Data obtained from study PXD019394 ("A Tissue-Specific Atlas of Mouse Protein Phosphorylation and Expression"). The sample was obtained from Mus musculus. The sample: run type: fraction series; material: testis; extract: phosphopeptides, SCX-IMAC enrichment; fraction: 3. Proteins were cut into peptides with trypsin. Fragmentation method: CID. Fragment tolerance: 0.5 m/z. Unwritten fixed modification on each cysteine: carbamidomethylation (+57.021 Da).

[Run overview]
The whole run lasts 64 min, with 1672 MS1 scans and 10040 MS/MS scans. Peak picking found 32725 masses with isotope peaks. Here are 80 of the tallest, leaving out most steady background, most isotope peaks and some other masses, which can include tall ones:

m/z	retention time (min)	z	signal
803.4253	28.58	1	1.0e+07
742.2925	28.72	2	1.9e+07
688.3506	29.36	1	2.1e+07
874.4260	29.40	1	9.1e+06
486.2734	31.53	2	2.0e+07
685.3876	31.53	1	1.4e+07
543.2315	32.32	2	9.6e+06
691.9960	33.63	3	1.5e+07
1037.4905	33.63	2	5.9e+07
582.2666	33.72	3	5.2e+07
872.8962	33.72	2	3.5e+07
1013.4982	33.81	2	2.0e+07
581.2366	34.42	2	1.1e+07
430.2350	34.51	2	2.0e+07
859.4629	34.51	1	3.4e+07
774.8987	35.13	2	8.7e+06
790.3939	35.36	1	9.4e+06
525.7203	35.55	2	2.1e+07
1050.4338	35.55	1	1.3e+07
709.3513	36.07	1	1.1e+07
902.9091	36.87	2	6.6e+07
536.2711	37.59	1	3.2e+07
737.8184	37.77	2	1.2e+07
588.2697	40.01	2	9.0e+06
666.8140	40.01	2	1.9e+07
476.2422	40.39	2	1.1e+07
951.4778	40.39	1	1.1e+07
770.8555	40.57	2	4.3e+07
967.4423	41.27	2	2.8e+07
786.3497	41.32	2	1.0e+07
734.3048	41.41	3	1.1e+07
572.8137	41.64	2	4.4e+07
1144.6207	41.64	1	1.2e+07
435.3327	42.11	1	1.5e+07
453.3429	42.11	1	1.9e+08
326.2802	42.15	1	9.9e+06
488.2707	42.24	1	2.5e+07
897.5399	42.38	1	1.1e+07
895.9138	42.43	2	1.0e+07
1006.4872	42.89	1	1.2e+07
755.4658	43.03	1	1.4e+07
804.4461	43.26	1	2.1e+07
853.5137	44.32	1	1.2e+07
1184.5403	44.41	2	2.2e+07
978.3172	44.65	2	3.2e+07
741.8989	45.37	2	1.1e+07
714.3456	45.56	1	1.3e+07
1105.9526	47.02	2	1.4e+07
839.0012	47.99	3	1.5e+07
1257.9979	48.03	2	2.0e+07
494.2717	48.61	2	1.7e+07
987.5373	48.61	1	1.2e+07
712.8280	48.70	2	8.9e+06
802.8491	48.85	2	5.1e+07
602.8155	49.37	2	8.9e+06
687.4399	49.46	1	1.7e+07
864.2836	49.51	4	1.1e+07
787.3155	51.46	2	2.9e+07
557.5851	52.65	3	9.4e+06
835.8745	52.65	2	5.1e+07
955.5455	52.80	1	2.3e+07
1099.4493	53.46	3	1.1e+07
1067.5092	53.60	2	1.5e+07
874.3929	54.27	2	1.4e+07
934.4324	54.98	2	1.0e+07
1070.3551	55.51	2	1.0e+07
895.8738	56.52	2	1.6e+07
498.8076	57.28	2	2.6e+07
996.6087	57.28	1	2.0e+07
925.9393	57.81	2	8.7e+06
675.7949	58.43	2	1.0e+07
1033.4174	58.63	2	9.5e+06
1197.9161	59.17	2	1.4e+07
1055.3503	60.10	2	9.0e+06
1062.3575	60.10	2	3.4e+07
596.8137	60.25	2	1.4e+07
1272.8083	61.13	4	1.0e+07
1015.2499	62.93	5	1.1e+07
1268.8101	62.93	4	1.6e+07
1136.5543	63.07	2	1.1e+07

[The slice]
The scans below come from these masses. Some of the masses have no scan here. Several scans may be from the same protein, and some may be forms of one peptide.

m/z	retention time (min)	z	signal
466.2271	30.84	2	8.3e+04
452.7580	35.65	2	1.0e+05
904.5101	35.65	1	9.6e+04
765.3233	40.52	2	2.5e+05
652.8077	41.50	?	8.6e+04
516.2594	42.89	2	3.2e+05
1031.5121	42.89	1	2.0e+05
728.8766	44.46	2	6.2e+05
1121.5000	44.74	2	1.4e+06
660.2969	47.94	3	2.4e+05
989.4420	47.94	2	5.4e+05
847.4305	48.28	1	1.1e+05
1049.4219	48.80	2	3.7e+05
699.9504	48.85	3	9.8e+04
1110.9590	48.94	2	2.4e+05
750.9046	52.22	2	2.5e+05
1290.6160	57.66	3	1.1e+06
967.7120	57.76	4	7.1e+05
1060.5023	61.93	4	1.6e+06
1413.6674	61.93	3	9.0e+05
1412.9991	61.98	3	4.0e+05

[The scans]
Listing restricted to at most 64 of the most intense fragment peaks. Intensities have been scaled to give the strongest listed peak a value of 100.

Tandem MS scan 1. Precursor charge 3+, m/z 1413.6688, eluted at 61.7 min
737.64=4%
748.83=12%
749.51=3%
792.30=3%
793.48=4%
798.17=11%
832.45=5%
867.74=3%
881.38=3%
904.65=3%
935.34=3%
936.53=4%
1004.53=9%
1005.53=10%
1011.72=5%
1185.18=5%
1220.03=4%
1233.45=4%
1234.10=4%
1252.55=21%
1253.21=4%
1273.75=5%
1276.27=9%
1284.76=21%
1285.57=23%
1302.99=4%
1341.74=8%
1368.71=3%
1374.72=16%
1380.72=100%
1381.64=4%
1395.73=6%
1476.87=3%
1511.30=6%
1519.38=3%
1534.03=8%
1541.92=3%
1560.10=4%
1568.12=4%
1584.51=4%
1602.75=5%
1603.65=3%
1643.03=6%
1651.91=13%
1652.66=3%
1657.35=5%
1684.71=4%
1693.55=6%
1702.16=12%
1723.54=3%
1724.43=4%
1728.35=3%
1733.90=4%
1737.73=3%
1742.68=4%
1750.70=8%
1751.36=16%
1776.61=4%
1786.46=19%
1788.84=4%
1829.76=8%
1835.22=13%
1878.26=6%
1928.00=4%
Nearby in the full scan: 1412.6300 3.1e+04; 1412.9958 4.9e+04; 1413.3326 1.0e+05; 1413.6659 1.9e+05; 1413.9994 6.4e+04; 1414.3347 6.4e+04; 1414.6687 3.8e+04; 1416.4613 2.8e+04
Proposed sequence: LAEAPSPAPTPSPTPLEDFGLQTSAS(ph)PGRLS(ph)PDFVEELR at M+2 (low); else LAEAPSPAPTPSPTPLEDFGLQ(deam)TSAS(ph)PGRLS(ph)PDFVEELR at M+1 (very low)
From: a variant or close relative of Protein scribble homolog (Scrib, Q80U72)
Fragment annotation (best match): 792.30: y6; 1004.53: y8; 1284.76: y10; 798.17: y13(2+); 1651.91: y29(2+); 1750.70: y31(2+); 1786.46: y32(2+); 1835.22: y33(2+); 935.34: b10; 1534.03: b30(2+); 1723.54: b33(2+); 832.45: y14-H3PO4(2+); 1602.75: y29-H3PO4(2+); 1276.27: y36-H3PO4(3+); 1568.12: b31-H3PO4(2+); 748.83: y13-H3PO4(2+) or y19-H2O(3+); 1252.55: y35-H3PO4(3+) or y34(3+); 1702.16: y30(2+) or y31-H3PO4(2+); 1380.72: precursor-H3PO4(3+)

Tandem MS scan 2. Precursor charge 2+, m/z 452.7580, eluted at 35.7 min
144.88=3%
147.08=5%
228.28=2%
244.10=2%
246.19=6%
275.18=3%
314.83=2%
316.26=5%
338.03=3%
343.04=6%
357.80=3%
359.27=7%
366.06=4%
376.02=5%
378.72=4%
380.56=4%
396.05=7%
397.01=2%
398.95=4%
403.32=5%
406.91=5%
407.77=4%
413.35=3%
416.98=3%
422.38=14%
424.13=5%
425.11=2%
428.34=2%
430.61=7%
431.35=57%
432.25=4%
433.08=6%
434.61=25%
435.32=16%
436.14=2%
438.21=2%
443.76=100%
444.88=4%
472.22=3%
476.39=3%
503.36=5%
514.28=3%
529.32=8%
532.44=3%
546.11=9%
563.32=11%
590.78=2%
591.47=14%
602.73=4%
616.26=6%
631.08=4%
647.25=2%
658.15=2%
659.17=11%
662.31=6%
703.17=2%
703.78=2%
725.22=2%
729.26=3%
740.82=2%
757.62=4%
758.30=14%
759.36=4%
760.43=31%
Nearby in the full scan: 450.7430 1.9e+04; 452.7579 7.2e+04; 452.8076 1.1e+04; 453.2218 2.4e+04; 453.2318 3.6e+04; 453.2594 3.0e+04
Proposed sequence: (carb)-TGSSGIIVK (fairly high)
From: Piwi-like protein 1 (Piwil1, Q9JMB7)
Fragment annotation: 147.08: y1; 246.19: y2; 359.27: y3; 472.22: y4; 529.32: y5; 616.26: y6; 760.43: y8; 144.88: b1; 376.02: b4; 433.08: b5; 546.11: b6; 659.17: b7; 758.30: b8; 443.76: precursor-H2O(2+); 759.36: b8+i

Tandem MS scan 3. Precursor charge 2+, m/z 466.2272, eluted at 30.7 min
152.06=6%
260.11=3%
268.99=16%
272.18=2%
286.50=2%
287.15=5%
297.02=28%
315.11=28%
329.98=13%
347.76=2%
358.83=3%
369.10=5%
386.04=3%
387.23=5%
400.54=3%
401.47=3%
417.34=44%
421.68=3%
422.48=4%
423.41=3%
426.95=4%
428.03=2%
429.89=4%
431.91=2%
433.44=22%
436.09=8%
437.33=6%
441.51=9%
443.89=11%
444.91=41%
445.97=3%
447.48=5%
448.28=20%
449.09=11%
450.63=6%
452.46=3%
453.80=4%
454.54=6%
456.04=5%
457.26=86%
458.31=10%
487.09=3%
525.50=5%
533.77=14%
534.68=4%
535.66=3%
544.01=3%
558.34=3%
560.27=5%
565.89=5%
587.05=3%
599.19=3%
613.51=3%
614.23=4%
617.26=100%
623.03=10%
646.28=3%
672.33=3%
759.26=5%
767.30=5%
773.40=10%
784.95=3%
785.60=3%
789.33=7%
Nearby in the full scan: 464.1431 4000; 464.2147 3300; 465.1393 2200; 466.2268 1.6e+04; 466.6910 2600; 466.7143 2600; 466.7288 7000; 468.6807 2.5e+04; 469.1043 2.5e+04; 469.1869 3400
Proposed sequence: (carb)-DGVGDGQLK (medium)
From: Piwi-like protein 1 (Piwil1, Q9JMB7), if the peptide is right
Fragment annotation: 260.11: y2; 444.91: y4; 560.27: y5; 617.26: y6; 773.40: y8; 315.11: b3; 487.09: b5; 672.33: b7; 599.19: y6-H2O; 297.02: b3-H2O; 767.30: b8-H2O; 287.15: a3; 457.26: precursor-H2O(2+); 445.97: y4+i

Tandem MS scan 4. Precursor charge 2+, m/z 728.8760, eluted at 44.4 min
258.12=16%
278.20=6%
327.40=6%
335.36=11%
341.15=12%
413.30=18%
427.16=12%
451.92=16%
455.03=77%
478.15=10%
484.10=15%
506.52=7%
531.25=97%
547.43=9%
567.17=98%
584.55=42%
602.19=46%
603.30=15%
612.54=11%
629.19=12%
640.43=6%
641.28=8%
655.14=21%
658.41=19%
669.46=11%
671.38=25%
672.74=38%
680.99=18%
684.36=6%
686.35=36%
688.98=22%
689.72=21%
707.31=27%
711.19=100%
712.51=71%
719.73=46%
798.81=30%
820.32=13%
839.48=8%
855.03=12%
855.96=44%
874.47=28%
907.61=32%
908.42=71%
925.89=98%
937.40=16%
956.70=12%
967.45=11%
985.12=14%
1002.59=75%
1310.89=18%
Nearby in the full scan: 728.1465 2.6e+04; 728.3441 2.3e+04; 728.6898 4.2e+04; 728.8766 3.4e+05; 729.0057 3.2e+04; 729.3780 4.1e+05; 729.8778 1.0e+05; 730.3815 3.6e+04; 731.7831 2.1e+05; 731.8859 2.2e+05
Proposed sequence: (ac)-AELVQGQSAPVGMK (fairly high)
From: Far upstream element (FUSE) binding protein 3 (Fubp3, Q3TIX6)
Fragment annotation: 278.20: y2; 335.36: y3; 531.25: y5; 602.19: y6; 874.47: y9; 1002.59: y10; 672.74: y13(2+); 455.03: b4; 640.43: b6; 671.38: y7-H2O; 908.42: b9-H2O; 427.16: a4; 719.73: precursor-H2O(2+); 603.30: y6+i

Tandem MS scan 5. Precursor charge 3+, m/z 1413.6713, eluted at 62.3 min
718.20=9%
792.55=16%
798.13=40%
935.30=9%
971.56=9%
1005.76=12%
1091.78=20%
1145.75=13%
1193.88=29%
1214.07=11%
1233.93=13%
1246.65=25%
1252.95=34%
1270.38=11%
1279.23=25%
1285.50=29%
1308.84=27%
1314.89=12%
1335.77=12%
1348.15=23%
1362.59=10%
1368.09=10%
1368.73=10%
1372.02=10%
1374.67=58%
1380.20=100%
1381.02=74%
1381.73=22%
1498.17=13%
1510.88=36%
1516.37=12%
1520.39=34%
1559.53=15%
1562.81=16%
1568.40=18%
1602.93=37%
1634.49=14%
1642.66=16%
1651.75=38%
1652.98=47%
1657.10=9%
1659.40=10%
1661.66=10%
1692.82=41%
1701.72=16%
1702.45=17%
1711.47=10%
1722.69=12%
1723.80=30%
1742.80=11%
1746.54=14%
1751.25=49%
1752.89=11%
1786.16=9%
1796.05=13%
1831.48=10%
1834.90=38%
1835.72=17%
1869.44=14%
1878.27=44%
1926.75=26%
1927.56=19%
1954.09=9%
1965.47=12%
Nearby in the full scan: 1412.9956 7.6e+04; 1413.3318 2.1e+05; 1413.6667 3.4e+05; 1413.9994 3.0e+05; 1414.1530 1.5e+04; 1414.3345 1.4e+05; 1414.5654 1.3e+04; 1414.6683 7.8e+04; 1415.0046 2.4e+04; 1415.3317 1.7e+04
Proposed sequence: LAEAPSPAPTPSPT(ph)PLEDFGLQTSASPGRLS(ph)PDFVEELR at M+2 (medium); else LAEAPSPAPTPS(ph)PTPLEDFGLQTSASPGRLS(ph)PDFVEELR at M+2 (very low)
From: a variant or close relative of Protein scribble homolog (Scrib, Q80U72), if the peptide is right
Fragment annotation (best match): 792.55: y6; 798.13: y13(2+); 1752.89: y15; 1091.78: y19(2+); 1559.53: y27(2+); 1651.75: y29(2+); 1702.45: y30(2+); 1751.25: y31(2+); 1834.90: y33(2+); 1878.27: y34(2+); 1252.95: y34(3+); 1308.84: y36(3+); 935.30: b10; 1869.44: y34-H2O(2+); 1568.40: b31-H3PO4(2+); 1372.02: y24(2+) or y25-H3PO4(2+); 1510.88: y27-H3PO4(2+) or y26(2+); 1602.93: y29-H3PO4(2+) or y28(2+); 1786.16: y33-H3PO4(2+) or y32(2+); 1926.75: y35(2+) or b37-H3PO4(2+); 1380.20: precursor-H3PO4(3+)

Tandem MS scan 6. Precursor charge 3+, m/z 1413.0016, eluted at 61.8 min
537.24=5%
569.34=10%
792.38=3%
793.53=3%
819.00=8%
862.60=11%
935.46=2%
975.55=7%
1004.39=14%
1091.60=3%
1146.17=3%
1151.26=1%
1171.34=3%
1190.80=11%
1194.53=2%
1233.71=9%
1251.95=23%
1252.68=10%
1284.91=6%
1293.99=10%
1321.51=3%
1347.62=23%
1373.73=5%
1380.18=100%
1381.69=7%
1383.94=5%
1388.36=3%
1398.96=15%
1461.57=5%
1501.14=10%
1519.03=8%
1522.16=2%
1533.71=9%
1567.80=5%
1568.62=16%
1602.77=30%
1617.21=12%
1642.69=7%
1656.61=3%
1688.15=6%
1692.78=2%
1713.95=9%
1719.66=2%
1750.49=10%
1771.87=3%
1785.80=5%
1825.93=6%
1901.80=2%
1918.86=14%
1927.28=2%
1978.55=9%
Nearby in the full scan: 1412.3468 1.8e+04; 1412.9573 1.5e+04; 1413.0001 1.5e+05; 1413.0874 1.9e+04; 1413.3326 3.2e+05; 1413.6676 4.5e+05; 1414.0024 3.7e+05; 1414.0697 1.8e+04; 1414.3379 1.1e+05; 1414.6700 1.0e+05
Proposed sequence: LAEAPSPAPTPSPTPLEDFGLQTSAS(ph)PGRLS(ph)PDFVEELR (very low); else LAEAPSPAPTPS(ph)PTPLEDFGLQTSASPGRLS(ph)PDFVEELR (very low); else LAEAPSPAPTPSPTPLEDFGLQTS(ph)AS(ph)PGRLSPDFVEELR (very low); else LAEAPSPAPTPSPTPLEDFGLQTS(ph)ASPGRLS(ph)PDFVEELR (very low)
From: a variant or close relative of Protein scribble homolog (Scrib, Q80U72), if the peptide is right
Fragment annotation (best match): 792.38: y6; 1004.39: y8; 1171.34: y9; 1233.71: y21(2+); 1750.49: y31(2+); 1252.68: y34(3+); 569.34: b6; 935.46: b10; 1771.87: b18; 1918.86: b19; 1398.96: b28(2+); 1533.71: b30(2+); 537.24: y9-H3PO4(2+); 1602.77: y29-H3PO4(2+); 1642.69: y29-H2O(2+); 1785.80: y33-H3PO4(2+); 1825.93: y33-H2O(2+); 1321.51: b27-H3PO4(2+); 1568.62: b31-H3PO4(2+); 1091.60: a12; 1617.21: b31(2+) or b32-H3PO4(2+); 1380.18: precursor-H3PO4(3+)

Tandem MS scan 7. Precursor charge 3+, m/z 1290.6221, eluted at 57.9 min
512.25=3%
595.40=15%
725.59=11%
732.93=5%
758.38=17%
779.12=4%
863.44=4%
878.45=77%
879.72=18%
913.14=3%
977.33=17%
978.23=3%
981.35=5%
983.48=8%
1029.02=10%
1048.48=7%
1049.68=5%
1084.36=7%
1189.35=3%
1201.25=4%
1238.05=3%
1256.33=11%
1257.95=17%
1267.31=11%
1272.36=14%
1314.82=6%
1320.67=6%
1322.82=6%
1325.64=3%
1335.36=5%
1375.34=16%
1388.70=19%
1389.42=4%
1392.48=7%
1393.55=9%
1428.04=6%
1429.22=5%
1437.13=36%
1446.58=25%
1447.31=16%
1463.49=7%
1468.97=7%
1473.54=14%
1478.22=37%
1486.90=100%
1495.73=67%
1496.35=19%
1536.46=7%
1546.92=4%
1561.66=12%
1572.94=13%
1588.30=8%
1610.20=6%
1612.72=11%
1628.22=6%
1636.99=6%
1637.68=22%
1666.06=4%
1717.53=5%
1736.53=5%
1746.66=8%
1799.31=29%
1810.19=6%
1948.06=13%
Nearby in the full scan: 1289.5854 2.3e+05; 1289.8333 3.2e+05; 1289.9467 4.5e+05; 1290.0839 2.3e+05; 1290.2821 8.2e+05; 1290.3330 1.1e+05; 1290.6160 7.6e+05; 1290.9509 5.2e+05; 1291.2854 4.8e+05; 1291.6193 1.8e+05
Proposed sequence: no peptide assigned

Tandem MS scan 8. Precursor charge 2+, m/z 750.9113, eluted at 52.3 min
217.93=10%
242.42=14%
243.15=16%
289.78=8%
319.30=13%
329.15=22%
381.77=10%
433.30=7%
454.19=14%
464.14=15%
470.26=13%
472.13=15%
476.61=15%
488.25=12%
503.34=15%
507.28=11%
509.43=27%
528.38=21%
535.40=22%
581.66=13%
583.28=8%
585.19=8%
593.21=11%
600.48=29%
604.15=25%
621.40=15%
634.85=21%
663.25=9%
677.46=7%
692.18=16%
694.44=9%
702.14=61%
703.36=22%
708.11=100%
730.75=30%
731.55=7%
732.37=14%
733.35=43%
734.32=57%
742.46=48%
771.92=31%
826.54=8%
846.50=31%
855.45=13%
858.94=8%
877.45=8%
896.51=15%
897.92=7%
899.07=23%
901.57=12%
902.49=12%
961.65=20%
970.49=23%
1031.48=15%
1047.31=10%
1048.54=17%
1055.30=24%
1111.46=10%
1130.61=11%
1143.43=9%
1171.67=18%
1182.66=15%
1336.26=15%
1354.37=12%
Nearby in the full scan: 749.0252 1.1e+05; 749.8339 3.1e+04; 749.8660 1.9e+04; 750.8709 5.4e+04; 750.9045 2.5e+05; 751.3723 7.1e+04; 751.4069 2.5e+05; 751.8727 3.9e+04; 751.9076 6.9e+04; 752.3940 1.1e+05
Proposed sequence: none found

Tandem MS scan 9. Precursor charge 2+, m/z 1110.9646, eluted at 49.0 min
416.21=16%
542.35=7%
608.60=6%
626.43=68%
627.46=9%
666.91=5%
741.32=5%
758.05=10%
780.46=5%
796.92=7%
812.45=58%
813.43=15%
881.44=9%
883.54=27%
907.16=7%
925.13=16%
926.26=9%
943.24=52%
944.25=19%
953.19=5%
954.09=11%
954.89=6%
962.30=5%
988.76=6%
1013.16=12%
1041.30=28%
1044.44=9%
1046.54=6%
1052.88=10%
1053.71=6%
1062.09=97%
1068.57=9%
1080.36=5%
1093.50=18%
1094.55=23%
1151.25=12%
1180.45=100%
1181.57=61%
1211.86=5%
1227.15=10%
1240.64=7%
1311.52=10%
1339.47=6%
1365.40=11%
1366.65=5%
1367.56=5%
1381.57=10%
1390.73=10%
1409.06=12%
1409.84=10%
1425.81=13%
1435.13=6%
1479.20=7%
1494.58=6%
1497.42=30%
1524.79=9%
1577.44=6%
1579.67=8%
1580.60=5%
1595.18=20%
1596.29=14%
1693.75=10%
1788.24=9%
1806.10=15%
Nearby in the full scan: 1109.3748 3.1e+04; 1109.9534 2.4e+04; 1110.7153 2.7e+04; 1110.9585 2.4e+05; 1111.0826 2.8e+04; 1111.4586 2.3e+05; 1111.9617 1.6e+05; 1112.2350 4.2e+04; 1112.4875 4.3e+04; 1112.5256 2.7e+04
Proposed sequence: EDGES(ph)EEGQPEAAWPLPSGR (high)
From: Protein scribble homolog (Scrib, Q80U72)
Fragment annotation: 416.21: y4; 626.43: y6; 812.45: y7; 883.54: y8; 542.35: y10(2+); 1180.45: y11; 1494.58: y14; 1046.54: y19(2+); 1041.30: b9; 758.05: b7-H3PO4; 943.24: b9-H3PO4; 1240.64: b12-H3PO4; 1311.52: b13-H3PO4; 1497.42: b14-H3PO4; 1577.44: b14-H2O; 1013.16: a9; 1381.57: a13; 1062.09: precursor-H3PO4(2+); 627.46: y6+i; 813.43: y7+i; 944.25: b9-H3PO4+i; 1181.57: y11+i

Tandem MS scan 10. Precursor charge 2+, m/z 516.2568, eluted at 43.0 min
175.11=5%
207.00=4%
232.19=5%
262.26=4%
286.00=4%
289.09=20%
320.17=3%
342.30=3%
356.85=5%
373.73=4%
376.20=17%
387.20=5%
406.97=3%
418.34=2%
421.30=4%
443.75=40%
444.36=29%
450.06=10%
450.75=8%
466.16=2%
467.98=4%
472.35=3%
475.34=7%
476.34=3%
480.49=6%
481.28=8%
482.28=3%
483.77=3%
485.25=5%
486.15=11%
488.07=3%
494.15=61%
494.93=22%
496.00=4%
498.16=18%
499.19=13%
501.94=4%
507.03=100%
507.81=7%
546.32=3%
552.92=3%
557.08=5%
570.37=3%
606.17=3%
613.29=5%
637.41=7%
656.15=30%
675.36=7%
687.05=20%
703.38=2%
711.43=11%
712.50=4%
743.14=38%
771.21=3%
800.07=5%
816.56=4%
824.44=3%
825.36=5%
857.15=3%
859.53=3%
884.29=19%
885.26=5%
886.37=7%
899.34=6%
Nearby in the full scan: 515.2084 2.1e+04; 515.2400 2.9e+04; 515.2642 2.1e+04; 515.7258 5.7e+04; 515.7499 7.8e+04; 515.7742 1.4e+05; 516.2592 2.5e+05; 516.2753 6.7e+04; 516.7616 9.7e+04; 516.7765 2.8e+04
Proposed sequence: (carb)-ELAEAVSGGR (fairly high)
From: SUMO-activating enzyme subunit 2 (Uba2, Q9Z1F9)
Fragment annotation: 175.11: y1; 232.19: y2; 289.09: y3; 376.20: y4; 475.34: y5; 546.32: y6; 675.36: y7; 859.53: y9; 286.00: b2; 486.15: b4; 557.08: b5; 656.15: b6; 743.14: b7; 507.03: precursor-H2O(2+)

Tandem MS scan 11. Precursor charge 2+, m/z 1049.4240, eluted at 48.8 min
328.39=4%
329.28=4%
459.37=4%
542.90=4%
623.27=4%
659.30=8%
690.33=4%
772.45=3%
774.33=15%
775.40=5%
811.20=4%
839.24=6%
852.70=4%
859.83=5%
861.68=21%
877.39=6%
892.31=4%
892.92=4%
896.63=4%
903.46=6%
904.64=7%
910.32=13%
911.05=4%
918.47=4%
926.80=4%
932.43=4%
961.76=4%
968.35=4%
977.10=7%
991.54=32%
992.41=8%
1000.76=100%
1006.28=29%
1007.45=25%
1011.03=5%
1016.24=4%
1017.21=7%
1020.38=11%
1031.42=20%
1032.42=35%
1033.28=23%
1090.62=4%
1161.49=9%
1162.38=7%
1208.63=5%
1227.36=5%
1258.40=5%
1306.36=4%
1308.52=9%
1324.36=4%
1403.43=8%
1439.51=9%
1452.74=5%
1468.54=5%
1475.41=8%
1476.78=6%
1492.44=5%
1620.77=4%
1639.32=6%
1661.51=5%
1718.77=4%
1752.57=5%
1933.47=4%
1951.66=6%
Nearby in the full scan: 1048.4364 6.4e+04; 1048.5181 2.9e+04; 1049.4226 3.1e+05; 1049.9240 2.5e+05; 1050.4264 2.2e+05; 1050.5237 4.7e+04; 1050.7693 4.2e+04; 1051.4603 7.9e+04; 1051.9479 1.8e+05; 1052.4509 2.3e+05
Proposed sequence: FMTGADS(ph)FEEEDAELQAK (high)
From: Kinetochore protein NDC80 homolog (Ndc80, Q9D0F1)
Fragment annotation: 459.37: y4; 659.30: y6; 774.33: y7; 903.46: y8; 1032.42: y9; 1161.49: y10; 1308.52: y11; 1475.41: y12; 1661.51: y14; 859.83: y15(2+); 910.32: y16(2+); 623.27: b6; 1324.36: b11; 1439.51: b12; 1752.57: b15; 1951.66: b17; 1620.77: y15-H3PO4; 861.68: y16-H3PO4(2+); 926.80: y17-H3PO4(2+); 839.24: b8-H3PO4; 968.35: b9-H3PO4; 1306.36: b11-H2O; 1492.44: b13-H2O; 1000.76: precursor-H3PO4(2+); 775.40: y7+i; 1033.28: y9+i; 1162.38: y10+i

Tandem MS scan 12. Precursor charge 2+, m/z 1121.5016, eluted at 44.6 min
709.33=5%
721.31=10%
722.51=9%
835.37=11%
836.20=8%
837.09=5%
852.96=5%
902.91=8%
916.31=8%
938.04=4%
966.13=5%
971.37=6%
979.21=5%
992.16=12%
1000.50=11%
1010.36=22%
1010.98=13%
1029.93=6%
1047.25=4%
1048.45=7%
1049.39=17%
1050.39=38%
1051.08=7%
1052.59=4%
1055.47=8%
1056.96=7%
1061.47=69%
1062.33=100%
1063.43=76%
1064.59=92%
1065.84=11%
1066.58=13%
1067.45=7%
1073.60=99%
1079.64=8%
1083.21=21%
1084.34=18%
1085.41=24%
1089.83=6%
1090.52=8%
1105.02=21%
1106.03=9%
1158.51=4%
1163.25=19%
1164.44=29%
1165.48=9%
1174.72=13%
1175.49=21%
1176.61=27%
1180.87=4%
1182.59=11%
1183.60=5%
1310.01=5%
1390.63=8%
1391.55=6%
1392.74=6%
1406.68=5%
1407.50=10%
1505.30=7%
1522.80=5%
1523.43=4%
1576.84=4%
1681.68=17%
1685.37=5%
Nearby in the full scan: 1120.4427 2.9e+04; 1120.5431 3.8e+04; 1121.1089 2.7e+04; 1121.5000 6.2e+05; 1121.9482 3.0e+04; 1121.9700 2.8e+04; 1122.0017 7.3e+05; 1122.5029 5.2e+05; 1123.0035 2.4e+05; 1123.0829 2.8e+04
Proposed sequence: GSPGALSS(ph)DSELPENPYSQVK (low); else GSPGALS(ph)SDSELPENPYSQVK (low); else GS(ph)PGALSSDSELPENPYSQVK (very low)
From: Cingulin (Cgn, P59242)
Fragment annotation (best match): 721.31: y6; 835.37: y7; 1061.47: y9; 1174.72: y10; 1390.63: y12; 1049.39: y19(2+); 1407.50: b14; 1000.50: y19-H3PO4(2+); 1050.39: b11-H2O; 709.33: a8; 1391.55: y12+i

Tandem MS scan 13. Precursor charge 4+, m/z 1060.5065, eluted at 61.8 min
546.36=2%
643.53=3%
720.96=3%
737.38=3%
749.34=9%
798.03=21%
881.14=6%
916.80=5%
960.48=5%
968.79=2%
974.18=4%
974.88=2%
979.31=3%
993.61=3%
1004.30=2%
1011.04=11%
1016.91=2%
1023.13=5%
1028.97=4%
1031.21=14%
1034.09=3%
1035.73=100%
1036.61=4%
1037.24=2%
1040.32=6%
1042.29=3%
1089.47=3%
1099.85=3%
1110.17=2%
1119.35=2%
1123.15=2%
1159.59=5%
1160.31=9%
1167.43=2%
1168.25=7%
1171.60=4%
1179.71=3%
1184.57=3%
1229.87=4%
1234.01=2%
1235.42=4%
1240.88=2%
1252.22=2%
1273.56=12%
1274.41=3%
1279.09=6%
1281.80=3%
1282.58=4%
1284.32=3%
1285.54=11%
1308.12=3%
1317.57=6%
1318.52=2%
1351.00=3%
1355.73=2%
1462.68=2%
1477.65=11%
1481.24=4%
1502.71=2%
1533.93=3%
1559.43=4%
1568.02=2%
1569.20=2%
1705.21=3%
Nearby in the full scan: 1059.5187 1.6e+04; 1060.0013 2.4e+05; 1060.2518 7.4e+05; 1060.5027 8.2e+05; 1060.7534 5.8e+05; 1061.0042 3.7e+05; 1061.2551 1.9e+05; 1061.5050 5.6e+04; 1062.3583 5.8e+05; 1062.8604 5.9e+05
Proposed sequence: LAEAPSPAPTPSPTPLEDFGLQTSAS(ph)PGRLS(ph)PDFVEELR at M+2 (fairly high)
From: a variant or close relative of Protein scribble homolog (Scrib, Q80U72)
Fragment annotation: 546.36: y4; 1171.60: y9; 798.03: y13(2+); 1011.04: y17(2+); 1160.31: y20(2+); 1355.73: y23(2+); 737.38: b8; 1317.57: b14; 1159.59: b23(2+); 1477.65: b29(2+); 1533.93: b30(2+); 1184.57: y21-H3PO4(2+); 1273.56: b26-H3PO4(2+); 1035.73: precursor-H3PO4(4+); 1318.52: b14+i

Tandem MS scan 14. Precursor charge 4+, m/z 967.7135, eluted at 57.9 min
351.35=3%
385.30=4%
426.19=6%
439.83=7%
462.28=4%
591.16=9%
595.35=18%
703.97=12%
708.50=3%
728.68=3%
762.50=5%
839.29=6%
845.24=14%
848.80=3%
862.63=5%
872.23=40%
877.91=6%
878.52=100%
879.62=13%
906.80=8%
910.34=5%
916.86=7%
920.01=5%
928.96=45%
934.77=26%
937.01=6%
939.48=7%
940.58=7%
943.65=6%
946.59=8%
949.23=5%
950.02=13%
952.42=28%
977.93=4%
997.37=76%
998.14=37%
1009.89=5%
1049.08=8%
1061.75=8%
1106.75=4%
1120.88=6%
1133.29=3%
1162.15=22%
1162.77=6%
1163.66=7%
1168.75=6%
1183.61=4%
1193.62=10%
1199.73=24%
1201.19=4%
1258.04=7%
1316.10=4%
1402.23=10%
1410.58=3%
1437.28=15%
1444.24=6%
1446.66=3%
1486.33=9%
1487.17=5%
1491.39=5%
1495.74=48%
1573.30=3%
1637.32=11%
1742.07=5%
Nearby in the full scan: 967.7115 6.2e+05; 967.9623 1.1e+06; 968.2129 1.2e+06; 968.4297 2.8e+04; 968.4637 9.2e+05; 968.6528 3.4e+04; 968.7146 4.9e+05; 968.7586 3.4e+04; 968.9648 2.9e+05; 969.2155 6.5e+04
Proposed sequence: ETGGT(ph)YPPSPPPHSS(ph)PTPAATVAATVSTAVPGEPLLPR (very low); else ETGGTYPPS(ph)PPPHSS(ph)PTPAATVAATVSTAVPGEPLLPR (very low); else ET(ph)GGTYPPSPPPHSS(ph)PTPAATVAATVSTAVPGEPLLPR (very low); else ETGGT(ph)YPPSPPPHSSPT(ph)PAATVAATVSTAVPGEPLLPR (very low)
From: Protein scribble homolog (Scrib, Q80U72), if the peptide is right
Fragment annotation (best match): 385.30: y3; 595.35: y5; 878.52: y8; 977.93: y9; 1009.89: y21(2+); 934.77: y28(3+); 928.96: y28-H2O(3+); 1742.07: y35-H3PO4(2+); 1163.66: b12-H3PO4; 952.42: y20-H2O(2+) or b9-H2O; 1437.28: b29-H2O(2+) or y14; 879.62: y8+i

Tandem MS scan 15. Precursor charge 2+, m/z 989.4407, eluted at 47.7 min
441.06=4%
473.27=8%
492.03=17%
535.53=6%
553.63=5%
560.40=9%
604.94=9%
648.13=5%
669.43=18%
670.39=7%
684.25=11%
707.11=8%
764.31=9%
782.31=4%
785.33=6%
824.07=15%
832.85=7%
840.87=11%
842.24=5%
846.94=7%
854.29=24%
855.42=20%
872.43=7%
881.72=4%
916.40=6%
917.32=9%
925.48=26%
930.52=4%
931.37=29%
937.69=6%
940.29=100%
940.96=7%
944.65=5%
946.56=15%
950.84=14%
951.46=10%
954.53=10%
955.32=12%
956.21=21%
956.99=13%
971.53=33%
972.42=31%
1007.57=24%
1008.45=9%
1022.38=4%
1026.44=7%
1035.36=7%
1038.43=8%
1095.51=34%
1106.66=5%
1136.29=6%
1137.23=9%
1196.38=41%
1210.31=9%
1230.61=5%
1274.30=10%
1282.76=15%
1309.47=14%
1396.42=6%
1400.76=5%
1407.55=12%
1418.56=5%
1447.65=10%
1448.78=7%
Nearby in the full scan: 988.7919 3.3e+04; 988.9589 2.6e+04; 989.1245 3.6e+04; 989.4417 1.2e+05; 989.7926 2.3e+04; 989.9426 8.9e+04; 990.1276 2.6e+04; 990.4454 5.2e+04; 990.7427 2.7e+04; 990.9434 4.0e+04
Proposed sequence: SQS(ph)QASLTGLAFM(ox)SPSNR (medium); else SQSQAS(ph)LTGLAFM(ox)SPSNR (very low); else S(ph)QSQASLTGLAFM(ox)SPSNR (very low)
From: Cingulin (Cgn, P59242)
Fragment annotation (best match): 473.27: y4; 560.40: y5; 707.11: y6; 854.29: y7; 925.48: y8; 1038.43: y9; 1095.51: y10; 1196.38: y11; 1309.47: y12; 1396.42: y13; 782.31: b7; 1418.56: b13; 832.85: y16-H3PO4(2+); 684.25: b7-H3PO4; 764.31: b7-H2O; 785.33: b8-H3PO4; 842.24: b9-H3PO4; 955.32: b10-H3PO4; 1035.36: b10-H2O; 1026.44: b11-H3PO4; 1407.55: b14-H3PO4

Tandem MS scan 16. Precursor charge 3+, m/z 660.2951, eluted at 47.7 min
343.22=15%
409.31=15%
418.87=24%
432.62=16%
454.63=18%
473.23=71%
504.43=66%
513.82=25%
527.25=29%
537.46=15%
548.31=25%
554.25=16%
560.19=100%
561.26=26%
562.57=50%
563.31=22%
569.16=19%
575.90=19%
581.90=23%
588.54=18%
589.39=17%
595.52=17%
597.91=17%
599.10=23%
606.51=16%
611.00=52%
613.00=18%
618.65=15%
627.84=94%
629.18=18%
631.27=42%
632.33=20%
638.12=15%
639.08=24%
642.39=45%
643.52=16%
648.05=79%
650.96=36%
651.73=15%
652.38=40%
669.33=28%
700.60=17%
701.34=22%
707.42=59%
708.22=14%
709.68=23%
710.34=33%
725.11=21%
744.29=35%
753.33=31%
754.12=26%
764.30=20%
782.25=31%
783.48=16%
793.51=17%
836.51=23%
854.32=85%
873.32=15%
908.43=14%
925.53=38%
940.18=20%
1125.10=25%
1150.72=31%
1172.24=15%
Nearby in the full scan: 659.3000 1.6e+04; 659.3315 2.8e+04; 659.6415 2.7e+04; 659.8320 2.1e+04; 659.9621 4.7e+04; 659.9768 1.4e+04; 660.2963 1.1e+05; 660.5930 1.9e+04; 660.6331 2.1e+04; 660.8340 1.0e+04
Proposed sequence: S(ph)QSQASLTGLAFM(ox)SPSNR at M+1 (low); else SQS(ph)QASLTGLAFM(ox)SPSNR at M+1 (low)
From: Cingulin (Cgn, P59242)
Fragment annotation (best match): 473.23: y4; 560.19: y5; 707.42: y6; 854.32: y7; 925.53: y8; 548.31: y10(2+); 599.10: y11(2+); 669.33: b6; 782.25: b7; 940.18: b9; 527.25: b10(2+); 562.57: b11(2+); 709.68: b13(2+); 753.33: b14(2+); 908.43: y8-NH3; 764.30: b7-H2O; 513.82: b11-H3PO4(2+); 744.29: b14-H2O(2+); 836.51: b16-H2O(2+) or y7-H2O; 561.26: y5+i

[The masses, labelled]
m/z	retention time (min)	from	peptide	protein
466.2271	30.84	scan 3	(carb)-DGVGDGQLK (uncertain)	Piwil1, if the peptide is right
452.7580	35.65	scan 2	(carb)-TGSSGIIVK	Piwil1
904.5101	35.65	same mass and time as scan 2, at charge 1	(carb)-TGSSGIIVK	Piwil1
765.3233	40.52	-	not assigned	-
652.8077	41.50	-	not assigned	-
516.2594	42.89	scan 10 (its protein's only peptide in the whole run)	(carb)-ELAEAVSGGR	Uba2 (rests on one peptide)
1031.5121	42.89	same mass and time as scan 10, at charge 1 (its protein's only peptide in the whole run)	(carb)-ELAEAVSGGR	Uba2 (rests on one peptide)
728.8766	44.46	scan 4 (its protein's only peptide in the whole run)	(ac)-AELVQGQSAPVGMK	Fubp3 (rests on one peptide)
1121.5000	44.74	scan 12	GSPGALSS(ph)DSELPENPYSQVK (site uncertain)	Cgn
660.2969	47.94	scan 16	S(ph)QSQASLTGLAFM(ox)SPSNR at M+1 (site uncertain)	Cgn
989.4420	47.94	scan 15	SQS(ph)QASLTGLAFM(ox)SPSNR (site uncertain)	Cgn
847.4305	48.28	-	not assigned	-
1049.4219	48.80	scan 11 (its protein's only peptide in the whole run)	FMTGADS(ph)FEEEDAELQAK	Ndc80 (rests on one peptide)
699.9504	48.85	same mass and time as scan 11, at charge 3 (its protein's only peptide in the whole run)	FMTGADS(ph)FEEEDAELQAK	Ndc80 (rests on one peptide)
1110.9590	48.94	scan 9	EDGES(ph)EEGQPEAAWPLPSGR	Scrib
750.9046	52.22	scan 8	not assigned	-
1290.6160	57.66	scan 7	not assigned	-
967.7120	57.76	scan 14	ETGGT(ph)YPPSPPPHSS(ph)PTPAATVAATVSTAVPGEPLLPR (only a guess)	Scrib, if the peptide is right
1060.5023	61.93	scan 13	LAEAPSPAPTPSPTPLEDFGLQTSAS(ph)PGRLS(ph)PDFVEELR at M+2	a variant or close relative of Scrib
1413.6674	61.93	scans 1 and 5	LAEAPSPAPTPSPT(ph)PLEDFGLQTSASPGRLS(ph)PDFVEELR at M+2 (uncertain)	a variant or close relative of Scrib, if the peptide is right
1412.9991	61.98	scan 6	LAEAPSPAPTPSPTPLEDFGLQTSAS(ph)PGRLS(ph)PDFVEELR (only a guess)	a variant or close relative of Scrib, if the peptide is right

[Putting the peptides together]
- Scans 1, 9 and 13: 2 peptides of Protein scribble homolog (Scrib, Q80U72) or of its close relatives. Scans 5, 6 and 14 may belong here too.
- Scans 12, 15 and 16: 2 peptides of Cingulin (Cgn, P59242). These scans cover residues 83-103 and 129-146 of its 1191 residues.